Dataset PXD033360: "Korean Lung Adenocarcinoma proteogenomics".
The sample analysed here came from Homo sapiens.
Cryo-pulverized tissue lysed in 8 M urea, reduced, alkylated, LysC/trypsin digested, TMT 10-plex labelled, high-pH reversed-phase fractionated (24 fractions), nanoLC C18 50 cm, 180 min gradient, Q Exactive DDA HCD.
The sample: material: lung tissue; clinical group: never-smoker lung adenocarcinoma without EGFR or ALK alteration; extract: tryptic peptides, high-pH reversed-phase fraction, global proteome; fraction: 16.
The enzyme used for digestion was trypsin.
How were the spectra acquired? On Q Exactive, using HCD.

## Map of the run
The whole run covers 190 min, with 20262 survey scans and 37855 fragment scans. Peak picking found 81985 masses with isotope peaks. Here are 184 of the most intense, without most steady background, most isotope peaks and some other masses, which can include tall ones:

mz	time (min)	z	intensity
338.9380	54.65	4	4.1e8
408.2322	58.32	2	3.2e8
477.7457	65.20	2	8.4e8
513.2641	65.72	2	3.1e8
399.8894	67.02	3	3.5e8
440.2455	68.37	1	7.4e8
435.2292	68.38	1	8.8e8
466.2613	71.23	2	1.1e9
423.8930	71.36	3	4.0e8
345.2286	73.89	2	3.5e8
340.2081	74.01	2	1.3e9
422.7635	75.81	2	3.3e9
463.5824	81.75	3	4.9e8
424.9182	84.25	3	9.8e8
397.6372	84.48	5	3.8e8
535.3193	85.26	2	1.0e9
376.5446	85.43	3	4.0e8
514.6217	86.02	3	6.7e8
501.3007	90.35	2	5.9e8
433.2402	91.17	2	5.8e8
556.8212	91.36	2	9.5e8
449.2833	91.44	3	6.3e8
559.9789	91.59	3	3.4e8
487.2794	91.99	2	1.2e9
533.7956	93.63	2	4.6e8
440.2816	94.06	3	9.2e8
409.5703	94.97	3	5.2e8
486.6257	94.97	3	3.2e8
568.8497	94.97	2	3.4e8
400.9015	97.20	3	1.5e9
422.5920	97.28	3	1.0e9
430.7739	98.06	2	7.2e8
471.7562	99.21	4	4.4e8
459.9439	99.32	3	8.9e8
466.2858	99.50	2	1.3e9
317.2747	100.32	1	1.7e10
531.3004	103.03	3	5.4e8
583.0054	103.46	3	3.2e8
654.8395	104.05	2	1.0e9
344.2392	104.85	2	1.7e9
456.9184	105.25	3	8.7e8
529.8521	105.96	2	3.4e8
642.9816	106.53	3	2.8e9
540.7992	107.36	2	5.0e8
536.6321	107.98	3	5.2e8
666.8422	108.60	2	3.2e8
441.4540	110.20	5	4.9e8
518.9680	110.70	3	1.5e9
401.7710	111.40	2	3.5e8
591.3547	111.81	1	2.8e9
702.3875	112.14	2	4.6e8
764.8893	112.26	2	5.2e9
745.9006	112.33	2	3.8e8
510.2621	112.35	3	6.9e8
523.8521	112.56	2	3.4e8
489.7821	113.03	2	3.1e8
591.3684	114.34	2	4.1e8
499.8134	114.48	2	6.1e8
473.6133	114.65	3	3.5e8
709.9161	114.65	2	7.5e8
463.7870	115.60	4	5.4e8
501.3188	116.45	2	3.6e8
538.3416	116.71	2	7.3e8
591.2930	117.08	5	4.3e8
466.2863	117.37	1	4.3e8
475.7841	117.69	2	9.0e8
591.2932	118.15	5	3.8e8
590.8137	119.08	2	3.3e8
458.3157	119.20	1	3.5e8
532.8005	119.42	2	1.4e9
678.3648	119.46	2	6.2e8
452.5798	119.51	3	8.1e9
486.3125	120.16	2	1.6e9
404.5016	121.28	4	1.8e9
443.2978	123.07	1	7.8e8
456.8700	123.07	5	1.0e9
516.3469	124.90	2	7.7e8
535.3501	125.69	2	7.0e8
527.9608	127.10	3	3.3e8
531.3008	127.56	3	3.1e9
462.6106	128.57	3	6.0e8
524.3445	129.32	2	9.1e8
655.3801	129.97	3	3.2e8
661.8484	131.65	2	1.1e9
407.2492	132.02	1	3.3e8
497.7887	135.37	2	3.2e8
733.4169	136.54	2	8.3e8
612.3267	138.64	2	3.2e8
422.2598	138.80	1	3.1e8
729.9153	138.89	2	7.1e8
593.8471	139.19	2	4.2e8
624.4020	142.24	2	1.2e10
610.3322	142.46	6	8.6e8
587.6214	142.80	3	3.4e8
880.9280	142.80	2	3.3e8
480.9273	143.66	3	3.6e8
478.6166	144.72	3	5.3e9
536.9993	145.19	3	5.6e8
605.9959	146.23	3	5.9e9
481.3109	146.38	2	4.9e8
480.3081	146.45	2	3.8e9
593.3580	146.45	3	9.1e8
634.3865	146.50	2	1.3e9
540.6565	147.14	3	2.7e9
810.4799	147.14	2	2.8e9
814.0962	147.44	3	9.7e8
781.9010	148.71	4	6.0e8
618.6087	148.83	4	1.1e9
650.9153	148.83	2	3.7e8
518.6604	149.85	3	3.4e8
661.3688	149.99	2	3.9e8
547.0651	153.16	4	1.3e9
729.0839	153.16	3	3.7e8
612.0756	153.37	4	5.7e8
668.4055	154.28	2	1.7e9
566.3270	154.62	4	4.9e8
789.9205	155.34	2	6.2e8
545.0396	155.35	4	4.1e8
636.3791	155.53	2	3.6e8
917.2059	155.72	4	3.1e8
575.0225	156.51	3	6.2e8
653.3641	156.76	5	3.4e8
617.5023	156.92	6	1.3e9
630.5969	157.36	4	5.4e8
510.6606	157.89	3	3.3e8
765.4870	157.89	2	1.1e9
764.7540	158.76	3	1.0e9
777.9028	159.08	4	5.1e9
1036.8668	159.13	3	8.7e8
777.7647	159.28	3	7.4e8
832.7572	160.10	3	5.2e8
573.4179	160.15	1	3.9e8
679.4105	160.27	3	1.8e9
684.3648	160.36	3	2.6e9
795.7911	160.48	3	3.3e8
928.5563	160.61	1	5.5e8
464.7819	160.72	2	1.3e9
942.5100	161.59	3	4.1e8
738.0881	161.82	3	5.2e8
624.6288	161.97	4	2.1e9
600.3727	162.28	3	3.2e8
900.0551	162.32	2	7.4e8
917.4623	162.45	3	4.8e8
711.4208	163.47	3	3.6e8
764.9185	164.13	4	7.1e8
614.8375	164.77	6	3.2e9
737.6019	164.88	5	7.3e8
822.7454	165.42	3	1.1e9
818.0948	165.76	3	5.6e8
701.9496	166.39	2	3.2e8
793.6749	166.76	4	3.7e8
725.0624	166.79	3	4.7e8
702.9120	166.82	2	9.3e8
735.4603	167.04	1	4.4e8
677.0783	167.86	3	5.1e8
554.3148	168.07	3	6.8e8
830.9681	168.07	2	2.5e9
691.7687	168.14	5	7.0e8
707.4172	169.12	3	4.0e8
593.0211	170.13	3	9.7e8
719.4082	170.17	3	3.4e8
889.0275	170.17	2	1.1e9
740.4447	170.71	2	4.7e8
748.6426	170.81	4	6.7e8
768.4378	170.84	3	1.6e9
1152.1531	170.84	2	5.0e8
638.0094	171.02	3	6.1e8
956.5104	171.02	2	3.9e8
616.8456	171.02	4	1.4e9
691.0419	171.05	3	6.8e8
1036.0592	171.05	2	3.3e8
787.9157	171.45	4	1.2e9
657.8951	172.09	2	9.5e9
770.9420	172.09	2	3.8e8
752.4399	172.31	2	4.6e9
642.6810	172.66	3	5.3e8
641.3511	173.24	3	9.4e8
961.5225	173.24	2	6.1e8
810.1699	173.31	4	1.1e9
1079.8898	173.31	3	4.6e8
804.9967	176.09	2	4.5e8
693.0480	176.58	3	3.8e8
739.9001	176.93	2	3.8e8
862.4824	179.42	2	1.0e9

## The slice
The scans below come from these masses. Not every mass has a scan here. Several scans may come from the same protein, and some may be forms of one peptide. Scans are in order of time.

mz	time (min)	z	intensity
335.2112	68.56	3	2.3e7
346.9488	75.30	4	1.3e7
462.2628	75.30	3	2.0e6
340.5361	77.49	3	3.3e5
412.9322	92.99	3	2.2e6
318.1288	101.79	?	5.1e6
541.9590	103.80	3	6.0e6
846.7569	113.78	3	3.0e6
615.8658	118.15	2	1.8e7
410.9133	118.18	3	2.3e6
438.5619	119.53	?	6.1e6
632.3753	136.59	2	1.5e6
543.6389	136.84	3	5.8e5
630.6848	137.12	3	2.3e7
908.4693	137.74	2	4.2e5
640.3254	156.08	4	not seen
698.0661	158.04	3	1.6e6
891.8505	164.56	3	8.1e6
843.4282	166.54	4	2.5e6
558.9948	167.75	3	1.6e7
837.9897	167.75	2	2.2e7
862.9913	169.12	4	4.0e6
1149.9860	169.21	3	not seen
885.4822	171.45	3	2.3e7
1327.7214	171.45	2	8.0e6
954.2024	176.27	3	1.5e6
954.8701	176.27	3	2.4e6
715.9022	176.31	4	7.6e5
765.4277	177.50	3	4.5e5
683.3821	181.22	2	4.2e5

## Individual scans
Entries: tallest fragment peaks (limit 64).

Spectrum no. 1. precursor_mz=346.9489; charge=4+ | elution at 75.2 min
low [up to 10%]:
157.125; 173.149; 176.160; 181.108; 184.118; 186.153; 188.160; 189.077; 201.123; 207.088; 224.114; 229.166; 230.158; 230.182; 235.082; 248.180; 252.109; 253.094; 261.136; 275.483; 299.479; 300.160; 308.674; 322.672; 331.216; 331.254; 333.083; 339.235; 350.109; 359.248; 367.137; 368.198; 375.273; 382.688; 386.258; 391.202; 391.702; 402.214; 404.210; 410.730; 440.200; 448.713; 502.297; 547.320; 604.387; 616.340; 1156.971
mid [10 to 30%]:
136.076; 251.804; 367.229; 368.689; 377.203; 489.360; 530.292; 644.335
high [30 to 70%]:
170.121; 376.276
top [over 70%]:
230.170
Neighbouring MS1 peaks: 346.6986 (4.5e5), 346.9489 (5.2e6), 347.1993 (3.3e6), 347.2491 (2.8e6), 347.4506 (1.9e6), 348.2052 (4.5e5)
Peptide matches:
- [+229.1629]-HYNHDLK[+229.1629]: firm, 99%
Protein: Fibroleukin (FGL2, Q14314)
Identified fragments: tag ion = 230.170 | y1 = 376.276 | b3 = 644.335 | b1 = 367.229 | imm. Y = 136.076 | y2 = 489.360 | b2 = 530.292 | b4-NH3(2+) = 382.688 | b1(2+) = 184.118 | a1 = 339.235 | b3(2+) = 322.672 | b5-NH3(2+) = 440.200 | int. HD = 253.094 | b4(3+) = 261.136 | b5(2+) = 448.713 | y3 = 604.387 | b5(3+) = 299.479 | a3 = 616.340 | int. NH-CO = 224.114 | a2 = 502.297 | y1-NH3 = 359.248 | int. NHD = 367.137 | int. NH = 252.109 | b4(2+) = 391.202

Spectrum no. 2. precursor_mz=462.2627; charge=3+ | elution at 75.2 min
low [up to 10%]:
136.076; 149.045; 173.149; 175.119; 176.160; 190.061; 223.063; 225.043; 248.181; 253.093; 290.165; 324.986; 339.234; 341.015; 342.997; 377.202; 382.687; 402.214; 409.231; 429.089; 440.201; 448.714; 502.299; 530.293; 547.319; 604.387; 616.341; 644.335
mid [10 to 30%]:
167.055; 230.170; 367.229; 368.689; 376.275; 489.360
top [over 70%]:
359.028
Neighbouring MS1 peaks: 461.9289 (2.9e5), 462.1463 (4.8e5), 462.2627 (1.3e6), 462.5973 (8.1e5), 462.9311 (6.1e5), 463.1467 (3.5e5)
The same neutral mass as scan 1, in a different charge state and at about the same time. Recurring here: that scan's b1, b2, b3, b5(2+), y1, y2 and y3.
Peptide matches:
- [+229.1629]-HYNHDLK[+229.1629]: firm, 99%
Protein: Fibroleukin (FGL2, Q14314)
Identified fragments: tag ion = 230.170 | y2 = 489.360 | b1 = 367.229 | y1 = 376.275 | y3 = 604.387 | b3 = 644.335 | b2 = 530.293 | b4-NH3(2+) = 382.687 | imm. Y = 136.076 | a1 = 339.234 | a3 = 616.341 | b5(2+) = 448.714 | b5-NH3(2+) = 440.201 | a2 = 502.299

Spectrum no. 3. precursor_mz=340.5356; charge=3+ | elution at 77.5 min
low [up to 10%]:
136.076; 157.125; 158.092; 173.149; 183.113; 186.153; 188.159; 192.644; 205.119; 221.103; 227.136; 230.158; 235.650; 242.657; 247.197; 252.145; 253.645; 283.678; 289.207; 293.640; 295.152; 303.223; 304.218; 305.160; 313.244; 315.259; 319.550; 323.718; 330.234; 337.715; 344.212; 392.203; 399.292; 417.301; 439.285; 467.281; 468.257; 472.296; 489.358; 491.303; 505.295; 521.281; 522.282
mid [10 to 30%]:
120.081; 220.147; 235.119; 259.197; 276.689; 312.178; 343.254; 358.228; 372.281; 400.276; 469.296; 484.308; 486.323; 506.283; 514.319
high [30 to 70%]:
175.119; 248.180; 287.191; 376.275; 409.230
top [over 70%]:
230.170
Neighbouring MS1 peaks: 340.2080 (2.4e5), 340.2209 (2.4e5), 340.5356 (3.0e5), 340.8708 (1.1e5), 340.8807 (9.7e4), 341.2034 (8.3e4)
Peptide matches:
- [+229.1629]-GLNPPHR: firm, 99%
Protein: Arf-GAP domain and FG repeat-containing protein 1 (AGFG1, P52594) (or a close relative)
Identified fragments: tag ion = 230.170 | b1 = 287.191 | y1 = 175.119 | y3 = 409.230 | b2 = 400.276 | b3 = 514.319 | a2 = 372.281 | y4 = 506.283 | y2 = 312.178 | a1 = 259.197 | a3 = 486.323 | y1-NH3 = 158.092 | y3(2+) = 205.119 | y3-NH3 = 392.203 | y4(2+) = 253.645 | y2-NH3 = 295.152

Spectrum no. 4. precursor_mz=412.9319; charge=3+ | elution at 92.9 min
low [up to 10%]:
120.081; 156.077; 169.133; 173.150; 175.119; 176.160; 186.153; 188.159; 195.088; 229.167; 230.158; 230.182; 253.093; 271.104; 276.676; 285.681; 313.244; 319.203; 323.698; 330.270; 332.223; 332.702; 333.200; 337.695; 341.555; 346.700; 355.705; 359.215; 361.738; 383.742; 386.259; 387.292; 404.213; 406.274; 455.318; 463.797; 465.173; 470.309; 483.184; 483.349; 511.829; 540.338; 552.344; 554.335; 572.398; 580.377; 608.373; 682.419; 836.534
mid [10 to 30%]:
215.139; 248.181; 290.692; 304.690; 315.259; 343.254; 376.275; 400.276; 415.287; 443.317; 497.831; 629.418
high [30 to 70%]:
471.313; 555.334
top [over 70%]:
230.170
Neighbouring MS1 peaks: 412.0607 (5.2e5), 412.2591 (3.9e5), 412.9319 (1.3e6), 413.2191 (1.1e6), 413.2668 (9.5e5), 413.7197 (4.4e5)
Peptide matches:
- [+229.1629]-IGAHGK[+229.1629]PV: firm, 99%
Protein: Methylmalonyl-CoA epimerase, mitochondrial (MCEE, Q96PE7)
Identified fragments: tag ion = 230.170 | b3 = 471.313 | y2 = 215.139 | b2 = 400.276 | a3 = 443.317 | b1 = 343.254 | int. GK[+229.1629] = 415.287 | b4(2+) = 304.690 | a1 = 315.259 | y4 = 629.418 | b6(2+) = 511.829 | b5(2+) = 333.200 | int. GK[+229.1629]-CO = 387.292 | b4 = 608.373 | int. K[+229.1629]P = 455.318 | y5(2+) = 383.742 | y3 = 572.398 | int. HG = 195.088 | a4 = 580.377 | int. HGK[+229.1629] = 552.344

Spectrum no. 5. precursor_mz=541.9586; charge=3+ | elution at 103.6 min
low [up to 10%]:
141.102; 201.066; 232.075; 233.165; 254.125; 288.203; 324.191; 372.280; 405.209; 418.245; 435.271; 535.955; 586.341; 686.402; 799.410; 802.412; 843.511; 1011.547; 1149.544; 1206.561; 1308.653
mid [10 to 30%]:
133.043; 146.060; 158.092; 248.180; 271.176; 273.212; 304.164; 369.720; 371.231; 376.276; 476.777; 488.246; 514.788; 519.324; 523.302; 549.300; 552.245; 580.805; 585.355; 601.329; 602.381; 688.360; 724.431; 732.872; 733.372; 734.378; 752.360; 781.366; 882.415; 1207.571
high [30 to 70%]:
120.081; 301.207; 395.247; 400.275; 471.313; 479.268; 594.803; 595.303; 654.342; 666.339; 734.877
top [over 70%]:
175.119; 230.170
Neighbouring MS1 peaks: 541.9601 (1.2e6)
Peptide matches:
- [+229.1629]-AVANRTDAC[+57.0215]FIR via the M+1 peak: firm, 99%
Protein: 26S proteasome regulatory subunit 7 (PSMC2, P35998)
Identified fragments: y1 = 175.119 | tag ion = 230.170 | y5 = 666.339 | b7(2+) = 479.268 | imm. F = 120.081 | b2 = 400.275 | y4 = 595.303 | b3 = 471.313 | b1 = 301.207 | b9(2+) = 594.803 | y6 = 781.366 | b8(2+) = 514.788 | y1-NH3 = 158.092 | y7 = 882.415 | b4 = 585.355 | b5(2+) = 371.231 | a1 = 273.212 | imm. C(cam) = 133.043 | y2-NH3 = 271.176 | y10-NH3 M+1 = 1207.571 | b5-NH3 = 724.431 | int. AC[+57.0215] = 232.075 | y10-NH3 = 1206.561 | y2 = 288.203 | a2 = 372.280 | prec-NH3(3+) = 535.955 | b8-NH3 = 1011.547 | y3 = 435.271 | y3-NH3 = 418.245

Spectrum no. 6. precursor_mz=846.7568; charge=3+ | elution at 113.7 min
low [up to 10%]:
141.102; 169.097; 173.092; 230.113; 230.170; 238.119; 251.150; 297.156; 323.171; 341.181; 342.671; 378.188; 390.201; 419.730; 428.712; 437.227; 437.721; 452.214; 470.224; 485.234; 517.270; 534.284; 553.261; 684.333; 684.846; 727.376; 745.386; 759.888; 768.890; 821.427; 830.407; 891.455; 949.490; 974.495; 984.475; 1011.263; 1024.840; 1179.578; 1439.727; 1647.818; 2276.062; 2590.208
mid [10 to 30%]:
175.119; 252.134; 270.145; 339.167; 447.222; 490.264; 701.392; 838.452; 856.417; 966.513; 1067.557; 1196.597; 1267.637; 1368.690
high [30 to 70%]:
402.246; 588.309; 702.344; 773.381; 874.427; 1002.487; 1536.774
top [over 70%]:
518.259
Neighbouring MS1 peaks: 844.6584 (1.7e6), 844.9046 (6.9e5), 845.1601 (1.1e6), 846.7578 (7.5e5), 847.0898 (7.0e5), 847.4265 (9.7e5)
Peptide matches:
- [+229.1629]-C[+57.0215]GAPSATQPATAETQHIADQVR: firm, 99%
Protein: Cystatin-B (CSTB, P04080)
Identified fragments: b3 = 518.259 | b8 = 1002.487 | y3 = 402.246 | b6 = 773.381 | y14 = 1536.774 | b7 = 874.427 | b5 = 702.344 | y5 = 588.309 | y7 = 838.452 | y9 = 1067.557 | b2 = 447.222 | y6 = 701.392 | a3 = 490.264 | b7-H2O = 856.417 | y10 = 1196.597 | y11 = 1267.637 | y12 = 1368.690 | y8 = 966.513 | int. PAT-H2O = 252.134 | y1 = 175.119 | int. PAT = 270.145 | a6 = 745.386 | b1 = 390.201 | b5-H2O = 684.333 | int. TQ = 230.113 | y4 = 517.270 | int. AP = 169.097 | tag ion = 230.170 | b8-H2O = 984.475 | a8 = 974.495 | y15-NH3 = 1647.818 | y14(2+) = 768.890 | y7(2+) = 419.730 | y13 = 1439.727 | int. AP-CO = 141.102 | y12(2+) = 684.846 | int. PSATQ = 485.234 | y7-NH3 = 821.427 | int. HI = 251.150 | int. AT = 173.092 | y8-NH3 = 949.490 | int. PATAE = 470.224 | int. QPA = 297.156 | y10-NH3 = 1179.578 | y9(2+) = 534.284 | y14-H2O(2+) = 759.888 | int. PATA = 341.181

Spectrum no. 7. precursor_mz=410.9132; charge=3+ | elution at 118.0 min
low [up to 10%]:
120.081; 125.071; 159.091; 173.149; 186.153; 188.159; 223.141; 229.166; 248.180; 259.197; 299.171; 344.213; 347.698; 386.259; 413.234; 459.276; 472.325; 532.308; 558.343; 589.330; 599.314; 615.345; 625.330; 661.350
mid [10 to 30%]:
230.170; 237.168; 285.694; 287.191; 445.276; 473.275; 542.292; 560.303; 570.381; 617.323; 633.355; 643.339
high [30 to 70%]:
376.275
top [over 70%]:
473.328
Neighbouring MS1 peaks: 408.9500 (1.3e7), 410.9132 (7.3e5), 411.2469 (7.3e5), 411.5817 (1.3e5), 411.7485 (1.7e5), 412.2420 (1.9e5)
Peptide matches:
- [+229.1629]-GWSTPPK[+229.1629]: firm, 99%
Protein: Complement factor H-related protein 1 (CFHR1, Q03591) (or a close relative)
Identified fragments: y2 = 473.328 | y1 = 376.275 | tag ion = 230.170 | b3 = 560.303 | b3-H2O = 542.292 | b2 = 473.275 | a2 = 445.276 | b1 = 287.191 | y3(2+) = 285.694 | y2(2+) = 237.168 | a4 = 633.355 | b4-H2O = 643.339 | y3 = 570.381 | b4 = 661.350 | a3 = 532.308 | a1 = 259.197 | imm. W = 159.091

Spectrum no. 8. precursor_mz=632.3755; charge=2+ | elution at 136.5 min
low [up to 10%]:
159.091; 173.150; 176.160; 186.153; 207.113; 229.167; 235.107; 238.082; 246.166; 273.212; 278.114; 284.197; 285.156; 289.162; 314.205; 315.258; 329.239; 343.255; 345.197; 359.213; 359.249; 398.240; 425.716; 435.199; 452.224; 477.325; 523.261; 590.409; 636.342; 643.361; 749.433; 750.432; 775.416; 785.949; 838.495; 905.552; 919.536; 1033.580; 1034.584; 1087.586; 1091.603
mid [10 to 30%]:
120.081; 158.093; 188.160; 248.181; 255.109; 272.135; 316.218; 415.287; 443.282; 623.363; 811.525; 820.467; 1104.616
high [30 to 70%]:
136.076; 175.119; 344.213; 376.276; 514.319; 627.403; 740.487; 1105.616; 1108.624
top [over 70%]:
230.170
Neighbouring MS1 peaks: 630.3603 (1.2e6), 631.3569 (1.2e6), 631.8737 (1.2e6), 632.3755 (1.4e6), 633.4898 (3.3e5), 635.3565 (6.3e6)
Peptide matches: unassigned

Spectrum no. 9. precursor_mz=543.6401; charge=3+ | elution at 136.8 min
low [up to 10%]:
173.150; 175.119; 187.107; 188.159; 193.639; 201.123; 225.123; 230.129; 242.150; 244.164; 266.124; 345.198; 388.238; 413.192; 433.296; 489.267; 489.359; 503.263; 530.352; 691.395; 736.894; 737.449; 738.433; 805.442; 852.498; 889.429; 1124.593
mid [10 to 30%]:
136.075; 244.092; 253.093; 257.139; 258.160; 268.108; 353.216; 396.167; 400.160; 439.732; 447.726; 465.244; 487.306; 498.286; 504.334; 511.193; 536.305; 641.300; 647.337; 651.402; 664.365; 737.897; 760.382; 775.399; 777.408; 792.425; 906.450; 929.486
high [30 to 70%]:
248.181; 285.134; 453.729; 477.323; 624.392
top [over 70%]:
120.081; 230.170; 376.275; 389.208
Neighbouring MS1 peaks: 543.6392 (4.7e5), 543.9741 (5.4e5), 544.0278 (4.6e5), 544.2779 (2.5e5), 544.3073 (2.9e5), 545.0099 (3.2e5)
Peptide matches:
- [+229.1629]-REFDEVFTK[+229.1629]: firm, 99%
Protein: Coiled-coil domain-containing protein 117 (CCDC117, Q8IWD4)
Identified fragments: y1 = 376.275 | tag ion = 230.170 | b4(2+) = 389.208 | imm. F = 120.081 | y2 = 477.323 | y3 = 624.392 | b5(2+) = 453.729 | b5 = 906.450 | b4-NH3 = 760.382 | b4 = 777.408 | b2-NH3 = 498.286 | b2(2+) = 258.160 | y5 = 852.498 | b6(2+) = 503.263 | b5-NH3 = 889.429 | b1(2+) = 193.639

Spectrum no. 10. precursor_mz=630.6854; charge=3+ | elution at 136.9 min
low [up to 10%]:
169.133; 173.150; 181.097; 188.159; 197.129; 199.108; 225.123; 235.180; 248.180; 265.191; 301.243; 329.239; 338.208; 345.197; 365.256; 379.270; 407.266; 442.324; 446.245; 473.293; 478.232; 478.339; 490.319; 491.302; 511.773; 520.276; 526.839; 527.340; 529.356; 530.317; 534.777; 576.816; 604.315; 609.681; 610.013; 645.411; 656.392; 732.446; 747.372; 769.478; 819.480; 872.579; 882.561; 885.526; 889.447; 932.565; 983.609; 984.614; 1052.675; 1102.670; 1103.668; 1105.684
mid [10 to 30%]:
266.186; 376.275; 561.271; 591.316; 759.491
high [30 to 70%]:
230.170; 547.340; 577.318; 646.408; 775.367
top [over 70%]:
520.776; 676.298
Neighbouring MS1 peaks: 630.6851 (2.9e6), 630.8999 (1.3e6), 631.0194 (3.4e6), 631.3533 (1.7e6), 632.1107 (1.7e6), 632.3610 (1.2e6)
Peptide matches: no reliable match
Some peaks fit a peptide that may have been co-isolated: [+229.1629]-VLSLQDK[+229.1629], 2+, precursor 630.90. Ions: y1 = 376.275 | b2 = 442.324 | y2 = 491.302 | b3 = 529.356 | y4 = 732.446 | y5 = 819.480 | b6 = 885.526 | y6 = 932.565

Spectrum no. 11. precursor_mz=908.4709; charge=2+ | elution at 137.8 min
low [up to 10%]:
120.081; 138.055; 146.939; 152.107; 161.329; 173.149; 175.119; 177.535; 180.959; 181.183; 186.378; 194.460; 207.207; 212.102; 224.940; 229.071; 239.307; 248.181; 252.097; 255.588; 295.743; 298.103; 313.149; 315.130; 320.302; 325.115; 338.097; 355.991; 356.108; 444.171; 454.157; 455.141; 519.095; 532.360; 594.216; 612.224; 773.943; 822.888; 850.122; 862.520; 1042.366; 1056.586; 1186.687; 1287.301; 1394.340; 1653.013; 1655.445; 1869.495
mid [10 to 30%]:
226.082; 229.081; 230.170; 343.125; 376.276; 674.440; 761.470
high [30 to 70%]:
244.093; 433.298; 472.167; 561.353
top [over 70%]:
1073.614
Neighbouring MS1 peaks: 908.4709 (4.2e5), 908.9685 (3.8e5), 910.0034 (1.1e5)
Peptide matches:
- [+42.0106]-GENEASLPNTSLQGK[+229.1629]: firm, 99%
Protein: Inactive N-acetylated-alpha-linked acidic dipeptidase-like protein 2 (NAALADL2, Q58DX5)
Identified fragments: y8 = 1073.614 | b4 = 472.167 | int. EN = 244.093 | y2 = 433.298 | y3 = 561.353 | b2 = 229.081 | b3 = 343.125 | tag ion = 230.170 | int. EN-H2O = 226.082 | y5 = 761.470 | y1 = 376.276 | y4 = 674.440 | b4-H2O = 454.157 | b6-H2O = 612.224 | b4-NH3 = 455.141 | int. PNT = 313.149 | y8-NH3 = 1056.586 | int. PN = 212.102 | y9 = 1186.687 | y6 = 862.520 | a4 = 444.171 | a3 = 315.130 | b3-H2O = 325.115

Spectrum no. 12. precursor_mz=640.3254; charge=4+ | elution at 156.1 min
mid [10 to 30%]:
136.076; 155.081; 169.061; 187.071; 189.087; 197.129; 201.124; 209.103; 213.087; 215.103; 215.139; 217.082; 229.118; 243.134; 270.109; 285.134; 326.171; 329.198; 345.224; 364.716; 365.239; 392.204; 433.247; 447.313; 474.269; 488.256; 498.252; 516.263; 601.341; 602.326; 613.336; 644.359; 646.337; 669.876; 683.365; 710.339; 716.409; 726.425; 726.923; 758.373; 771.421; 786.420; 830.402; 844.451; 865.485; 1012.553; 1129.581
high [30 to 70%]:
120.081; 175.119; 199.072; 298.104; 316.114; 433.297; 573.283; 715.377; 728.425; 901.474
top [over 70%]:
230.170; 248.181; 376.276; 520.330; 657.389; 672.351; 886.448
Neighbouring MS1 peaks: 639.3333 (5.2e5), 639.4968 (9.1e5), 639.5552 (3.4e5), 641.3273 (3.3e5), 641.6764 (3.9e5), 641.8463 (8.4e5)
Peptide matches:
- [+42.0106]-GSELETAM[+15.9949]ETLINVFHAHSGK[+229.1629]: firm, 99%
Protein: Protein S100-A1 (S100A1, P23297)
Identified fragments: y4 = 657.389 | y3 = 520.330 | tag ion = 230.170 | y1 = 376.276 | b3-H2O = 298.104 | y5 = 728.425 | imm. F = 120.081 | y2 = 433.297 | b3 = 316.114 | y6(2+) = 433.247 | y9(2+) = 613.336 | b2 = 187.071 | int. INVF = 474.269 | y11(2+) M+1 = 726.923 | y6 = 865.485 | y4(2+) = 329.198 | y11(2+) = 726.425 | b2-H2O = 169.061 | y7 = 1012.553 | y10(2+) = 669.876 | y5(2+) = 364.716

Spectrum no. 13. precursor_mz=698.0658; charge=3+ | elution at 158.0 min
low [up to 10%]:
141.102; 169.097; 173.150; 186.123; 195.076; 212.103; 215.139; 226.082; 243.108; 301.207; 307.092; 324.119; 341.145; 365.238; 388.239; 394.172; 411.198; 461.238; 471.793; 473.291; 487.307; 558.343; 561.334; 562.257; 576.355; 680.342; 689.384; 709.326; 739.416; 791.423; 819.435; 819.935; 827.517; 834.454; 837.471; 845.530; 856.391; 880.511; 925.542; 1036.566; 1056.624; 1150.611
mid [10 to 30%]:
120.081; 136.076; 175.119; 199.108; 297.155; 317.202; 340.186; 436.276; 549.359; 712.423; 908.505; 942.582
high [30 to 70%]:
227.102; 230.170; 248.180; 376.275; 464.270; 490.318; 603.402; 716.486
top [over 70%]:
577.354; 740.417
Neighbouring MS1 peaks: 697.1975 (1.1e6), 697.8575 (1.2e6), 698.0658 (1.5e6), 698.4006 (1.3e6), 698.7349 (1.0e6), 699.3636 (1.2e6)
Peptide matches:
- [+229.1629]-SFIYPAQNPELLNK[+229.1629]: firm, 99%
Protein: NAD(P) transhydrogenase, mitochondrial (NNT, Q13423)
Identified fragments: b4 = 740.417 | b3 = 577.354 | y2 = 490.318 | tag ion = 230.170 | b2 = 464.270 | y3 = 603.402 | y1 = 376.275 | y4 = 716.486 | int. PE = 227.102 | y6 = 942.582 | imm. Y = 136.076 | b6 = 908.505 | a3 = 549.359 | int. PE-CO = 199.108 | int. PEL = 340.186 | a4 = 712.423 | imm. F = 120.081 | int. PAQ = 297.155 | b1 = 317.202 | a2 = 436.276 | int. PA = 169.097 | y5 = 845.530 | b7 = 1036.566 | b8 = 1150.611 | y2-NH3 = 473.291 | int. PAQN = 411.198 | int. NP = 212.103 | int. QN = 243.108 | int. PA-CO = 141.102 | y5-H2O = 827.517 | a6 = 880.511 | y7 = 1056.624 | y6(2+) = 471.793 | b5 = 837.471 | int. NPE = 341.145

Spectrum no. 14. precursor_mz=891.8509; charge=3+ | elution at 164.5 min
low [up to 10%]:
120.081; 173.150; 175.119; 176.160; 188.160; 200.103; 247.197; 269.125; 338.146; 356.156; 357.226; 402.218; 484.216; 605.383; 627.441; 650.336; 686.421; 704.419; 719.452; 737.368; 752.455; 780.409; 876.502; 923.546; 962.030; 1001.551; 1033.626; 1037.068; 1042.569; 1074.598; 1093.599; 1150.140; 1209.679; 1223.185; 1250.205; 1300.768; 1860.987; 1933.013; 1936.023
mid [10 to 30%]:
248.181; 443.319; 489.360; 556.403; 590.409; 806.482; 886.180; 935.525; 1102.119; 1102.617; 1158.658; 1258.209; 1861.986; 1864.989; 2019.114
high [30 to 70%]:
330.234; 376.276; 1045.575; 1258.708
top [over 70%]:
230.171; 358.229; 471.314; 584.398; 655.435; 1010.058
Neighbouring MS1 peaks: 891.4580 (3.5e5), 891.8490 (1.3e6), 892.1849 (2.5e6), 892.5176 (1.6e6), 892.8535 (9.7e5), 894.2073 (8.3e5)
Peptide matches:
- [+229.1629]-QLLAPGNSAGAFLIRESETLK[+229.1629]: firm, 99%
Protein: Tyrosine-protein kinase Lyn (LYN, P07948)
Identified fragments: b1 = 358.229 | b4 = 655.435 | b3 = 584.398 | b2 = 471.314 | tag ion = 230.171 | y17(2+) = 1010.058 | y1 = 376.276 | y18(2+) = 1045.575 | a1 = 330.234 | y19(2+) M+1 = 1102.617 | a2 = 443.319 | y19(2+) = 1102.119 | y20(2+) = 1158.658 | y3 = 590.409 | a3 = 556.403 | y17 = 2019.114 | y5 = 806.482 | y6 = 935.525 | y2 = 489.360 | prec-NH3(3+) = 886.180 | int. PGN = 269.125 | y17-NH3(2+) = 1001.551 | imm. F = 120.081 | y7-NH3 = 1074.598 | y19-NH3(2+) = 1093.599 | y9-NH3 = 1300.768 | int. AGA = 200.103 | y4 = 719.452 | y20-NH3(2+) = 1150.140 | int. PGNS = 356.156 | a4 = 627.441 | b18(2+) = 1042.569 | b11 = 1209.679 | int. PGNSAG = 484.216 | b7 = 923.546 | y18-NH3(2+) = 1037.068

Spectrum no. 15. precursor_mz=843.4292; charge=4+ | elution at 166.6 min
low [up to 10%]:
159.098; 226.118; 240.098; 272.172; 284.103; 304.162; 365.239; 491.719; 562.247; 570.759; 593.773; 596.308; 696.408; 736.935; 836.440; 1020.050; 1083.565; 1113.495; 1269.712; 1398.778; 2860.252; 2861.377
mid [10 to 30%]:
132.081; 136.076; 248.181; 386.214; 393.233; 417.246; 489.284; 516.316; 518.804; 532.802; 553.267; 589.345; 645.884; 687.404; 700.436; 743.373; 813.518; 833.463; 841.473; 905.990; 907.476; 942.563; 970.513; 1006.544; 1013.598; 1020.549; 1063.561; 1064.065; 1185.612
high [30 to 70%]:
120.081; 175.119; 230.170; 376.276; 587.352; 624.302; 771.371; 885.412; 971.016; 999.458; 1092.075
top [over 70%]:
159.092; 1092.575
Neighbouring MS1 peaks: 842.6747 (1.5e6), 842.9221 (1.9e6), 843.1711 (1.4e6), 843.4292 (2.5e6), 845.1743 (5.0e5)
Peptide matches:
- [+229.1629]-YC[+57.0215]AFNNWGSVEEQRQQQAELLAVIER via the M+3 peak: good, 90%
Protein: GTPase IMAP family member 5 (GIMAP5, Q96F15)
Identified fragments: imm. W = 159.092 | y19(2+) M+1 = 1092.575 | b6 = 999.458 | b3 = 624.302 | tag ion = 230.170 | y1 = 175.119 | y19(2+) = 1092.075 | b4 = 771.371 | imm. F = 120.081 | y5 = 587.352 | y16(2+) M+1 = 971.016 | b5 = 885.412 | y18(2+) M+1 = 1064.065 | b2 = 553.267 | y6 = 700.436 | y16(2+) = 970.513 | y4 = 516.316 | b1 = 393.233 | y7 = 813.518 | y17(2+) M+1 = 1020.549 | imm. Y = 136.076 | y14(2+) = 841.473 | y3 = 417.246 | y8 = 942.563 | y9 = 1013.598 | y15(2+) = 905.990 | y18(2+) = 1063.561 | a4 = 743.373 | y17(2+) = 1020.050 | a3 = 596.308 | a1 = 365.239 | y2 = 304.162 | y19-NH3(2+) = 1083.565 | y11 = 1269.712

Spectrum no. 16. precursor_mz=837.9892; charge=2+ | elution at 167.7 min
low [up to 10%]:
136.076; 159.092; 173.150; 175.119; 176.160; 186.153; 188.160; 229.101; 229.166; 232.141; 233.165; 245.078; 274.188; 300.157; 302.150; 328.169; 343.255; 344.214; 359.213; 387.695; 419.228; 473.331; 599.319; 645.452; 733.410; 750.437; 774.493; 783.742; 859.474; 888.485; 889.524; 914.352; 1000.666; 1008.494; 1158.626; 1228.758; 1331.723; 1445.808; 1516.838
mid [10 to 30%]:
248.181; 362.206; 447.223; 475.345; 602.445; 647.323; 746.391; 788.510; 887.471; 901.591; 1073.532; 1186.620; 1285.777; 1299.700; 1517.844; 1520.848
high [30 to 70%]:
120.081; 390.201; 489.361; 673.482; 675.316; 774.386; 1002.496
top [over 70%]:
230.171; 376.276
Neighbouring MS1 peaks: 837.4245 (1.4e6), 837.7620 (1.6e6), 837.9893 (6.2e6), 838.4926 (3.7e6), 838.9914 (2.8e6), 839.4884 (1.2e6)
Peptide matches:
- [+229.1629]-C[+57.0215]GPMVLDALIK[+229.1629]: firm, 99%
Protein: Succinate dehydrogenase [ubiquinone] iron-sulfur subunit, mitochondrial (SDHB, P21912)
Identified fragments: tag ion = 230.171 | y1 = 376.276 | b7 = 1002.496 | y4 = 673.482 | b1 = 390.201 | b4 = 675.316 | b5 = 774.386 | y2 = 489.361 | b8 = 1073.532 | a1 = 362.206 | b9 = 1186.620 | y6 = 901.591 | b2 = 447.223 | a5 = 746.391 | y5 = 788.510 | y3 = 602.445 | a4 = 647.323 | b10 = 1299.700 | y10 = 1285.777 | b6 = 887.471 | y9 = 1228.758 | y7 = 1000.666 | a2 = 419.228 | a9 = 1158.626 | int. LDA = 300.157 | a6 = 859.474 | int. PM = 229.101 | int. PMV = 328.169

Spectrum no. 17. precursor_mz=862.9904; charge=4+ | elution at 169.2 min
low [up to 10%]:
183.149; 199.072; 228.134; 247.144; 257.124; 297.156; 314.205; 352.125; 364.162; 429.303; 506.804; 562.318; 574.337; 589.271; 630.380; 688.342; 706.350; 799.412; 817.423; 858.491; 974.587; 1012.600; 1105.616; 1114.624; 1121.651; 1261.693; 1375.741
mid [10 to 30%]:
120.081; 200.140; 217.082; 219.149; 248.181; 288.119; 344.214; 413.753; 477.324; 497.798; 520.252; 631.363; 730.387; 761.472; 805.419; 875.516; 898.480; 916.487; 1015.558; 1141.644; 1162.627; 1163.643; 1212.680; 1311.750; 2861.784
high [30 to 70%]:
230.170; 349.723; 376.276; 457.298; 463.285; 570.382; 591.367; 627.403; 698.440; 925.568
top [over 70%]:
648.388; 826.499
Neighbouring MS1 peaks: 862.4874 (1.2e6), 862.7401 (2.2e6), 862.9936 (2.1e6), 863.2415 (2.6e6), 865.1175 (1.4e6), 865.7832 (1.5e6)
Peptide matches:
- [+229.1629]-NILGAQVSEAVPLPEHGVSVVFVNLGNTK[+229.1629] via the M+2 peak: firm, 99%
Protein: Methylmalonyl-CoA epimerase, mitochondrial (MCEE, Q96PE7)
Identified fragments: y4 = 648.388 | b6 = 826.499 | y1 = 376.276 | b4 = 627.403 | tag ion = 230.170 | b5 = 698.440 | b3 = 570.382 | y3 = 591.367 | b2 = 457.298 | b7 = 925.568 | y2 = 477.324 | y6 = 875.516 | imm. F = 120.081 | b11 = 1311.750 | b10 = 1212.680 | y5 = 761.472 | b1 = 344.214 | b21(2+) = 1163.643 | int. SEA = 288.119 | int. SE = 217.082 | y4-NH3 = 631.363 | int. PEHGV = 520.252 | b9 = 1141.644 | int. QV-CO = 200.140 | int. VF-CO = 219.149 | y8 = 1121.651 | b20-NH3(2+) = 1105.616 | y6-NH3 = 858.491 | y7 = 974.587 | int. PEH = 364.162 | a2 = 429.303 | y4-H2O = 630.380 | int. GAQ = 257.124 | y22(2+) = 1261.693 | int. QV = 228.134 | int. SE-H2O = 199.072 | int. VF = 247.144 | b8 = 1012.600 | y3-NH3 = 574.337

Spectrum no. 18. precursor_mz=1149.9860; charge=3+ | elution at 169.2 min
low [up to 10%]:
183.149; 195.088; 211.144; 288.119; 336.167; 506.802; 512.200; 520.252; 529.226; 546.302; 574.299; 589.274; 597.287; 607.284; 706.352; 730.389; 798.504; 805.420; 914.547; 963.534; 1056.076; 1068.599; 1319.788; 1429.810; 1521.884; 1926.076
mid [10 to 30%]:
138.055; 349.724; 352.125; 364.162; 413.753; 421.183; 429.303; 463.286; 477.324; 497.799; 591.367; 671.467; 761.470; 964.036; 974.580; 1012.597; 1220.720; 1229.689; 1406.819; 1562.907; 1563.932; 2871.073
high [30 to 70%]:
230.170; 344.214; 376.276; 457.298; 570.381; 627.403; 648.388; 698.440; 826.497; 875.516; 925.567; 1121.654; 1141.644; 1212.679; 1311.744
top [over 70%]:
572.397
Peptide matches:
- [+229.1629]-NILGAQVSEAVPLPEHGVSVVFVNLGNTK[+229.1629] via the M+1 peak: firm, 99%
Protein: Methylmalonyl-CoA epimerase, mitochondrial (MCEE, Q96PE7)
Identified fragments: b6 = 826.497 | b10 = 1212.679 | b11 = 1311.744 | y1 = 376.276 | b3 = 570.381 | y6 = 875.516 | y4 = 648.388 | b7 = 925.567 | b2 = 457.298 | tag ion = 230.170 | y8 = 1121.654 | b4 = 627.403 | b1 = 344.214 | b9 = 1141.644 | b5 = 698.440 | y9 = 1220.720 | y5 = 761.470 | y11 = 1406.819 | y13 = 1562.907 | y2 = 477.324 | y7 = 974.580 | b8 = 1012.597 | int. PEH = 364.162 | a2 = 429.303 | int. PEHG = 421.183 | y3 = 591.367 | y16(2+) M+1 = 964.036 | y10 = 1319.788 | int. PL-CO = 183.149 | y18(2+) = 1068.599 | int. PL = 211.144 | int. PEHGVS = 607.284 | b19-NH3(2+) = 1056.076 | y16(2+) = 963.534 | y16 = 1926.076 | int. PLPEH = 574.299 | b13 = 1521.884 | a6 = 798.504 | int. PEHGV = 520.252 | int. HG = 195.088 | int. SEA = 288.119

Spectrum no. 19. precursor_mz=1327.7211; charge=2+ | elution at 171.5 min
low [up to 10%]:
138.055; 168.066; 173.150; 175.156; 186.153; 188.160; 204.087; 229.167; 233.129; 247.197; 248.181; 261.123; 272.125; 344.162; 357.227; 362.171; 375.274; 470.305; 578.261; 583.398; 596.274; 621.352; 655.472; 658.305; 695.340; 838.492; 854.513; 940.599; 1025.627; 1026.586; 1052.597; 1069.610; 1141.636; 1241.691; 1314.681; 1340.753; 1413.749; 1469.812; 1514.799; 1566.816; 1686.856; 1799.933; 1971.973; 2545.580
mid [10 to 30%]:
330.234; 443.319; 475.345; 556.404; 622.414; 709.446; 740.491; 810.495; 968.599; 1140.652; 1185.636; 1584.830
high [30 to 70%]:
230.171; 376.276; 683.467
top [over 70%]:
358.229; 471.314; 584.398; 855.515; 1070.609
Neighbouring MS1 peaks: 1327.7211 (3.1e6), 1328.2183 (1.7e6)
Peptide matches:
- [+229.1629]-QILVGDIGDTVEDPYTSFVK[+229.1629]: firm, 99%
Protein: Cofilin-2 (CFL2, Q9Y281)
Identified fragments: y7 = 1070.609 | b3 = 584.398 | b1 = 358.229 | b2 = 471.314 | b6 = 855.515 | y1 = 376.276 | b4 = 683.467 | tag ion = 230.171 | y2 = 475.345 | y5 = 810.495 | a1 = 330.234 | y4 = 709.446 | b13 = 1584.830 | a2 = 443.319 | b9 = 1140.652 | y3 = 622.414 | b7 = 968.599 | y8 = 1185.636 | b5 = 740.491 | a3 = 556.404 | y13 = 1686.856 | y9 = 1314.681 | y7-H2O = 1052.597 | a4 = 655.472 | y14 = 1799.933 | y11 = 1514.799 | b12 = 1469.812 | int. PYT = 362.171 | y16 = 1971.973 | int. PY-CO = 233.129 | int. PYT-H2O = 344.162 | a7 = 940.599 | b11 = 1340.753 | int. PY = 261.123 | b10 = 1241.691 | b6-NH3 = 838.492 | b8 = 1025.627 | int. PYTSFV = 695.340 | b13-H2O = 1566.816 | int. VGD = 272.125 | int. PYTSF = 596.274 | y10 = 1413.749

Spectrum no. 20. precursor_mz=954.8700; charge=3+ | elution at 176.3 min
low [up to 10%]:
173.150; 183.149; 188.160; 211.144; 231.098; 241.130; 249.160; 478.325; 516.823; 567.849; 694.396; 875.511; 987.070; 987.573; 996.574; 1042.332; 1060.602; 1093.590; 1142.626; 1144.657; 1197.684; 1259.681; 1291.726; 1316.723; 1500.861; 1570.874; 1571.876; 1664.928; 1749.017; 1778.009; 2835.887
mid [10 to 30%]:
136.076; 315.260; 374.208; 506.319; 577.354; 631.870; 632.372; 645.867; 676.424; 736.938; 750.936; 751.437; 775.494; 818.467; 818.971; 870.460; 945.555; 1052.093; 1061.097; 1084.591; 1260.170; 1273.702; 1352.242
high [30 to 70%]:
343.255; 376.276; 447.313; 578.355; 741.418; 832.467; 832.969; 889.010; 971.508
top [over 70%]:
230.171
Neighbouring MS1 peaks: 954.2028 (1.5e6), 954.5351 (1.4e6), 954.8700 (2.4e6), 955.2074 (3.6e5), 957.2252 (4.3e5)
Peptide matches:
- [+229.1629]-LYAVVTREEPIYIITEYMAK[+229.1629] via the M+2 peak: firm, 99%
Protein: Tyrosine-protein kinase Lyn (LYN, P07948)
Identified fragments: tag ion = 230.171 | b12(2+) M+1 = 832.969 | y2 = 447.313 | y1 = 376.276 | b1 = 343.255 | y3 = 578.355 | b12(2+) = 832.467 | y4 = 741.418 | y6 = 971.508 | b13(2+) = 889.010 | b4 = 676.424 | b9(2+) = 645.867 | a1 = 315.260 | b2 = 506.319 | b3 = 577.354 | y7 = 1084.591 | b5 = 775.494 | imm. Y = 136.076 | b11(2+) M+1 = 751.437 | b11(2+) = 750.936 | b14(2+) = 945.555 | b16(2+) M+1 = 1061.097 | y5 = 870.460 | b9-NH3 = 1273.702 | b16-NH3(2+) = 1052.093 | int. PIY = 374.208 | b10(2+) = 694.396 | b15-H2O(2+) M+1 = 987.573 | y11 M+1 = 1571.876 | y8 = 1197.684 | int. PI-CO = 183.149 | y11 = 1570.874 | b16(2+) = 1060.602 | y19(2+) = 1259.681 | y17(2+) = 1142.626 | b7(2+) = 516.823 | int. TE = 231.098 | a2 = 478.325 | int. PI = 211.144 | b8-NH3 = 1144.657 | b11 = 1500.861 | b15-H2O(2+) = 987.070

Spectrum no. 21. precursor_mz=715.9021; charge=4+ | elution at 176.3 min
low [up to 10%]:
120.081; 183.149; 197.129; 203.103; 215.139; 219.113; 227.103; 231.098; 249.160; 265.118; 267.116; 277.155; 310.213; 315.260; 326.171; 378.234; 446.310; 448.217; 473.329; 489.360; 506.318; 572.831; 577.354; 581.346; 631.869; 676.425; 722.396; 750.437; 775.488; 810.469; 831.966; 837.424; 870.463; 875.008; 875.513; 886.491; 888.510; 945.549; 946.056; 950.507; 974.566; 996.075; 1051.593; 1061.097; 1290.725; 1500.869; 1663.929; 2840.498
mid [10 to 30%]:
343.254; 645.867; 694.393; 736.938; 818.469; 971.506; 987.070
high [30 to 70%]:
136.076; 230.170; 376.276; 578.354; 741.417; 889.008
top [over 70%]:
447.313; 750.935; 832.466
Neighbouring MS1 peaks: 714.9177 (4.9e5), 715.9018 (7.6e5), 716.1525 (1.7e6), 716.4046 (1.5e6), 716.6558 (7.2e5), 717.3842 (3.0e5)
Peptide matches:
- [+229.1629]-LYAVVTREEPIYIITEYMAK[+229.1629]: firm, 99%
Protein: Tyrosine-protein kinase Lyn (LYN, P07948)
Identified fragments: b12(2+) = 832.466 | y2 = 447.313 | b11(2+) = 750.935 | imm. Y = 136.076 | y3 = 578.354 | y1 = 376.276 | b13(2+) = 889.008 | y4 = 741.417 | tag ion = 230.170 | b9(2+) = 645.867 | b10(2+) = 694.393 | b15-H2O(2+) = 987.070 | y6 = 971.506 | b1 = 343.254 | y5 = 870.463 | b3 = 577.354 | b14(2+) M+1 = 946.056 | int. TE = 231.098 | b4 = 676.425 | a1 = 315.260 | int. IT-H2O = 197.129 | b14(2+) = 945.549 | b2 = 506.318 | b5 = 775.488 | b15(2+) = 996.075 | b8(2+) = 581.346 | int. TE-CO = 203.103 | b12 = 1663.929 | b11 = 1500.869 | b9 = 1290.725 | int. IT = 215.139 | int. IY-CO = 249.160 | int. EP = 227.103 | b16-H2O(2+) = 1051.593 | int. IY = 277.155 | b8-NH3(2+) = 572.831

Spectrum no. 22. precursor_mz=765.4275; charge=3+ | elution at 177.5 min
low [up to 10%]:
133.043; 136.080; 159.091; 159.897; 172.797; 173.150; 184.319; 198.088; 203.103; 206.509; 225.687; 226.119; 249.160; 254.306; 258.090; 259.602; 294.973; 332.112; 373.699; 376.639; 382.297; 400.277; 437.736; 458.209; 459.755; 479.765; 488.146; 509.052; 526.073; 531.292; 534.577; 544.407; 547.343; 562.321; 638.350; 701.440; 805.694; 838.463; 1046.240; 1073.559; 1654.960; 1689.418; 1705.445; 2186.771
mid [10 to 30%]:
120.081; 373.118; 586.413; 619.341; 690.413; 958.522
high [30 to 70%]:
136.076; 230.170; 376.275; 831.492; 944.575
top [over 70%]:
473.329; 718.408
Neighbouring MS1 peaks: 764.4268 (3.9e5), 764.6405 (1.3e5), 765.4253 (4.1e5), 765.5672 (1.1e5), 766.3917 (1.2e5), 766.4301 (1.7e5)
Peptide matches:
- [+229.1629]-AGFGGVLLYIDPC[+57.0215]DLPK[+229.1629] via the M+1 peak: firm, 99%
Protein: Inactive N-acetylated-alpha-linked acidic dipeptidase-like protein 2 (NAALADL2, Q58DX5)
Identified fragments: y2 = 473.329 | b6 = 718.408 | b7 = 831.492 | y1 = 376.275 | tag ion = 230.170 | b8 = 944.575 | imm. Y = 136.076 | b5 = 619.341 | y6 = 958.522 | a6 = 690.413 | int. DPC[+57.0215] = 373.118 | y3 = 586.413 | imm. F = 120.081 | y4 = 701.440 | y7 = 1073.559 | y6(2+) = 479.765 | imm. C(cam) = 133.043 | int. PC[+57.0215] = 258.090 | b4 = 562.321 | int. DPC[+57.0215]D = 488.146

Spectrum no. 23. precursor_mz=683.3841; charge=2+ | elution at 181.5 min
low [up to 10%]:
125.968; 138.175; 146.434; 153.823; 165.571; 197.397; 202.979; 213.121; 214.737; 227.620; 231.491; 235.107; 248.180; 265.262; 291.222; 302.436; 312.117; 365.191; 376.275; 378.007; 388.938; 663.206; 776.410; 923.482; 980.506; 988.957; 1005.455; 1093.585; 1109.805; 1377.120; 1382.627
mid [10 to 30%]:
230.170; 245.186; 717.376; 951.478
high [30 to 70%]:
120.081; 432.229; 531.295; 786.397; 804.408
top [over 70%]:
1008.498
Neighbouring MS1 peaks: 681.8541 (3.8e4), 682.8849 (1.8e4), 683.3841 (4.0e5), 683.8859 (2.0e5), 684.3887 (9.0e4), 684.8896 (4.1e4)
Peptide matches:
- [+229.1629]-SDVWSFGILL: good, 95%
- [+229.1629]-SDVWSFGILI: speculative, 5%
Protein: Tyrosine-protein kinase Lyn (LYN, P07948) (or a close relative)
Identified fragments (first sequence): b7 = 1008.498 | b2 = 432.229 | b3 = 531.295 | b5-H2O = 786.397 | b5 = 804.408 | imm. F = 120.081 | tag ion = 230.170 | b4 = 717.376 | b6 = 951.478 | y2 = 245.186 | a7 = 980.506 | a6 = 923.482 | a5 = 776.410 | int. SF = 235.107

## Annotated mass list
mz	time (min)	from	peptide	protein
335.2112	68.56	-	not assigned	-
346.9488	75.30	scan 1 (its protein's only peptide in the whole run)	[+229.1629]-HYNHDLK[+229.1629]	FGL2 (rests on one peptide)
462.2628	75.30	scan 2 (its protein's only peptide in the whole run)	[+229.1629]-HYNHDLK[+229.1629]	FGL2 (rests on one peptide)
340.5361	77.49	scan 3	[+229.1629]-GLNPPHR	AGFG1 (or a close relative)
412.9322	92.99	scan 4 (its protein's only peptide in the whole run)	[+229.1629]-IGAHGK[+229.1629]PV	MCEE (rests on one peptide)
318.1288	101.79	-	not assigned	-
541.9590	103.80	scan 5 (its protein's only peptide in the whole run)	[+229.1629]-AVANRTDAC[+57.0215]FIR via the M+1 peak	PSMC2 (rests on one peptide)
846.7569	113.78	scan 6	[+229.1629]-C[+57.0215]GAPSATQPATAETQHIADQVR	CSTB
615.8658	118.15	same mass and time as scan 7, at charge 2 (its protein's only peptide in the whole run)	[+229.1629]-GWSTPPK[+229.1629]	CFHR1 (or a close relative) (rests on one peptide)
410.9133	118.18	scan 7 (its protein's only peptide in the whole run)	[+229.1629]-GWSTPPK[+229.1629]	CFHR1 (or a close relative) (rests on one peptide)
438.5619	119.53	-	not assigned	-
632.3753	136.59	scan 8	not assigned	-
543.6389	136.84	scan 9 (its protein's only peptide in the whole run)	[+229.1629]-REFDEVFTK[+229.1629]	CCDC117 (rests on one peptide)
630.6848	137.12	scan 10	not assigned	-
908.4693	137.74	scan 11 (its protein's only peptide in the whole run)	[+42.0106]-GENEASLPNTSLQGK[+229.1629]	NAALADL2 (rests on one peptide)
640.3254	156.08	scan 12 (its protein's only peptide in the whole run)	[+42.0106]-GSELETAM[+15.9949]ETLINVFHAHSGK[+229.1629]	S100A1 (rests on one peptide)
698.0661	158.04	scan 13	[+229.1629]-SFIYPAQNPELLNK[+229.1629]	NNT
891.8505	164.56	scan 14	[+229.1629]-QLLAPGNSAGAFLIRESETLK[+229.1629]	LYN
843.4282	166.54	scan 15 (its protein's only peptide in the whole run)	[+229.1629]-YC[+57.0215]AFNNWGSVEEQRQQQAELLAVIER via the M+3 peak	GIMAP5 (rests on one peptide)
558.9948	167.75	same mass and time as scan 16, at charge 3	[+229.1629]-C[+57.0215]GPMVLDALIK[+229.1629]	SDHB
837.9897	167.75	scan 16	[+229.1629]-C[+57.0215]GPMVLDALIK[+229.1629]	SDHB
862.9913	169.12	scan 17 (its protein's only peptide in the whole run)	[+229.1629]-NILGAQVSEAVPLPEHGVSVVFVNLGNTK[+229.1629] via the M+2 peak	MCEE (rests on one peptide)
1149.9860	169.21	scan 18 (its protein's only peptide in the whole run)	[+229.1629]-NILGAQVSEAVPLPEHGVSVVFVNLGNTK[+229.1629] via the M+1 peak	MCEE (rests on one peptide)
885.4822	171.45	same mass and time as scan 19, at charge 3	[+229.1629]-QILVGDIGDTVEDPYTSFVK[+229.1629]	CFL2
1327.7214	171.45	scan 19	[+229.1629]-QILVGDIGDTVEDPYTSFVK[+229.1629]	CFL2
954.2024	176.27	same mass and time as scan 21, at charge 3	[+229.1629]-LYAVVTREEPIYIITEYMAK[+229.1629]	LYN
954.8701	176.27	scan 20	[+229.1629]-LYAVVTREEPIYIITEYMAK[+229.1629] via the M+2 peak	LYN
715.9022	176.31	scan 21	[+229.1629]-LYAVVTREEPIYIITEYMAK[+229.1629]	LYN
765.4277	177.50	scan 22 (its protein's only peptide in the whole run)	[+229.1629]-AGFGGVLLYIDPC[+57.0215]DLPK[+229.1629] via the M+1 peak	NAALADL2 (rests on one peptide)
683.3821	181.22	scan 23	[+229.1629]-SDVWSFGILL	LYN (or a close relative)

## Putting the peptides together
- Scans 4, 17 and 18: 2 peptides of Methylmalonyl-CoA epimerase, mitochondrial (MCEE, Q96PE7). These scans cover residues 67-95 and 151-158 of its 176 residues.
- Scans 11 and 22: 2 peptides of Inactive N-acetylated-alpha-linked acidic dipeptidase-like protein 2 (NAALADL2, Q58DX5). These scans cover residues 2-16 and 320-336 of its 795 residues.
- Scans 14, 20, 21 and 23: 3 peptides of Tyrosine-protein kinase Lyn (LYN, P07948). These scans cover residues 142-162, 305-324 and 424-433 of its 512 residues. 1 of the peptides could also come from a close relative.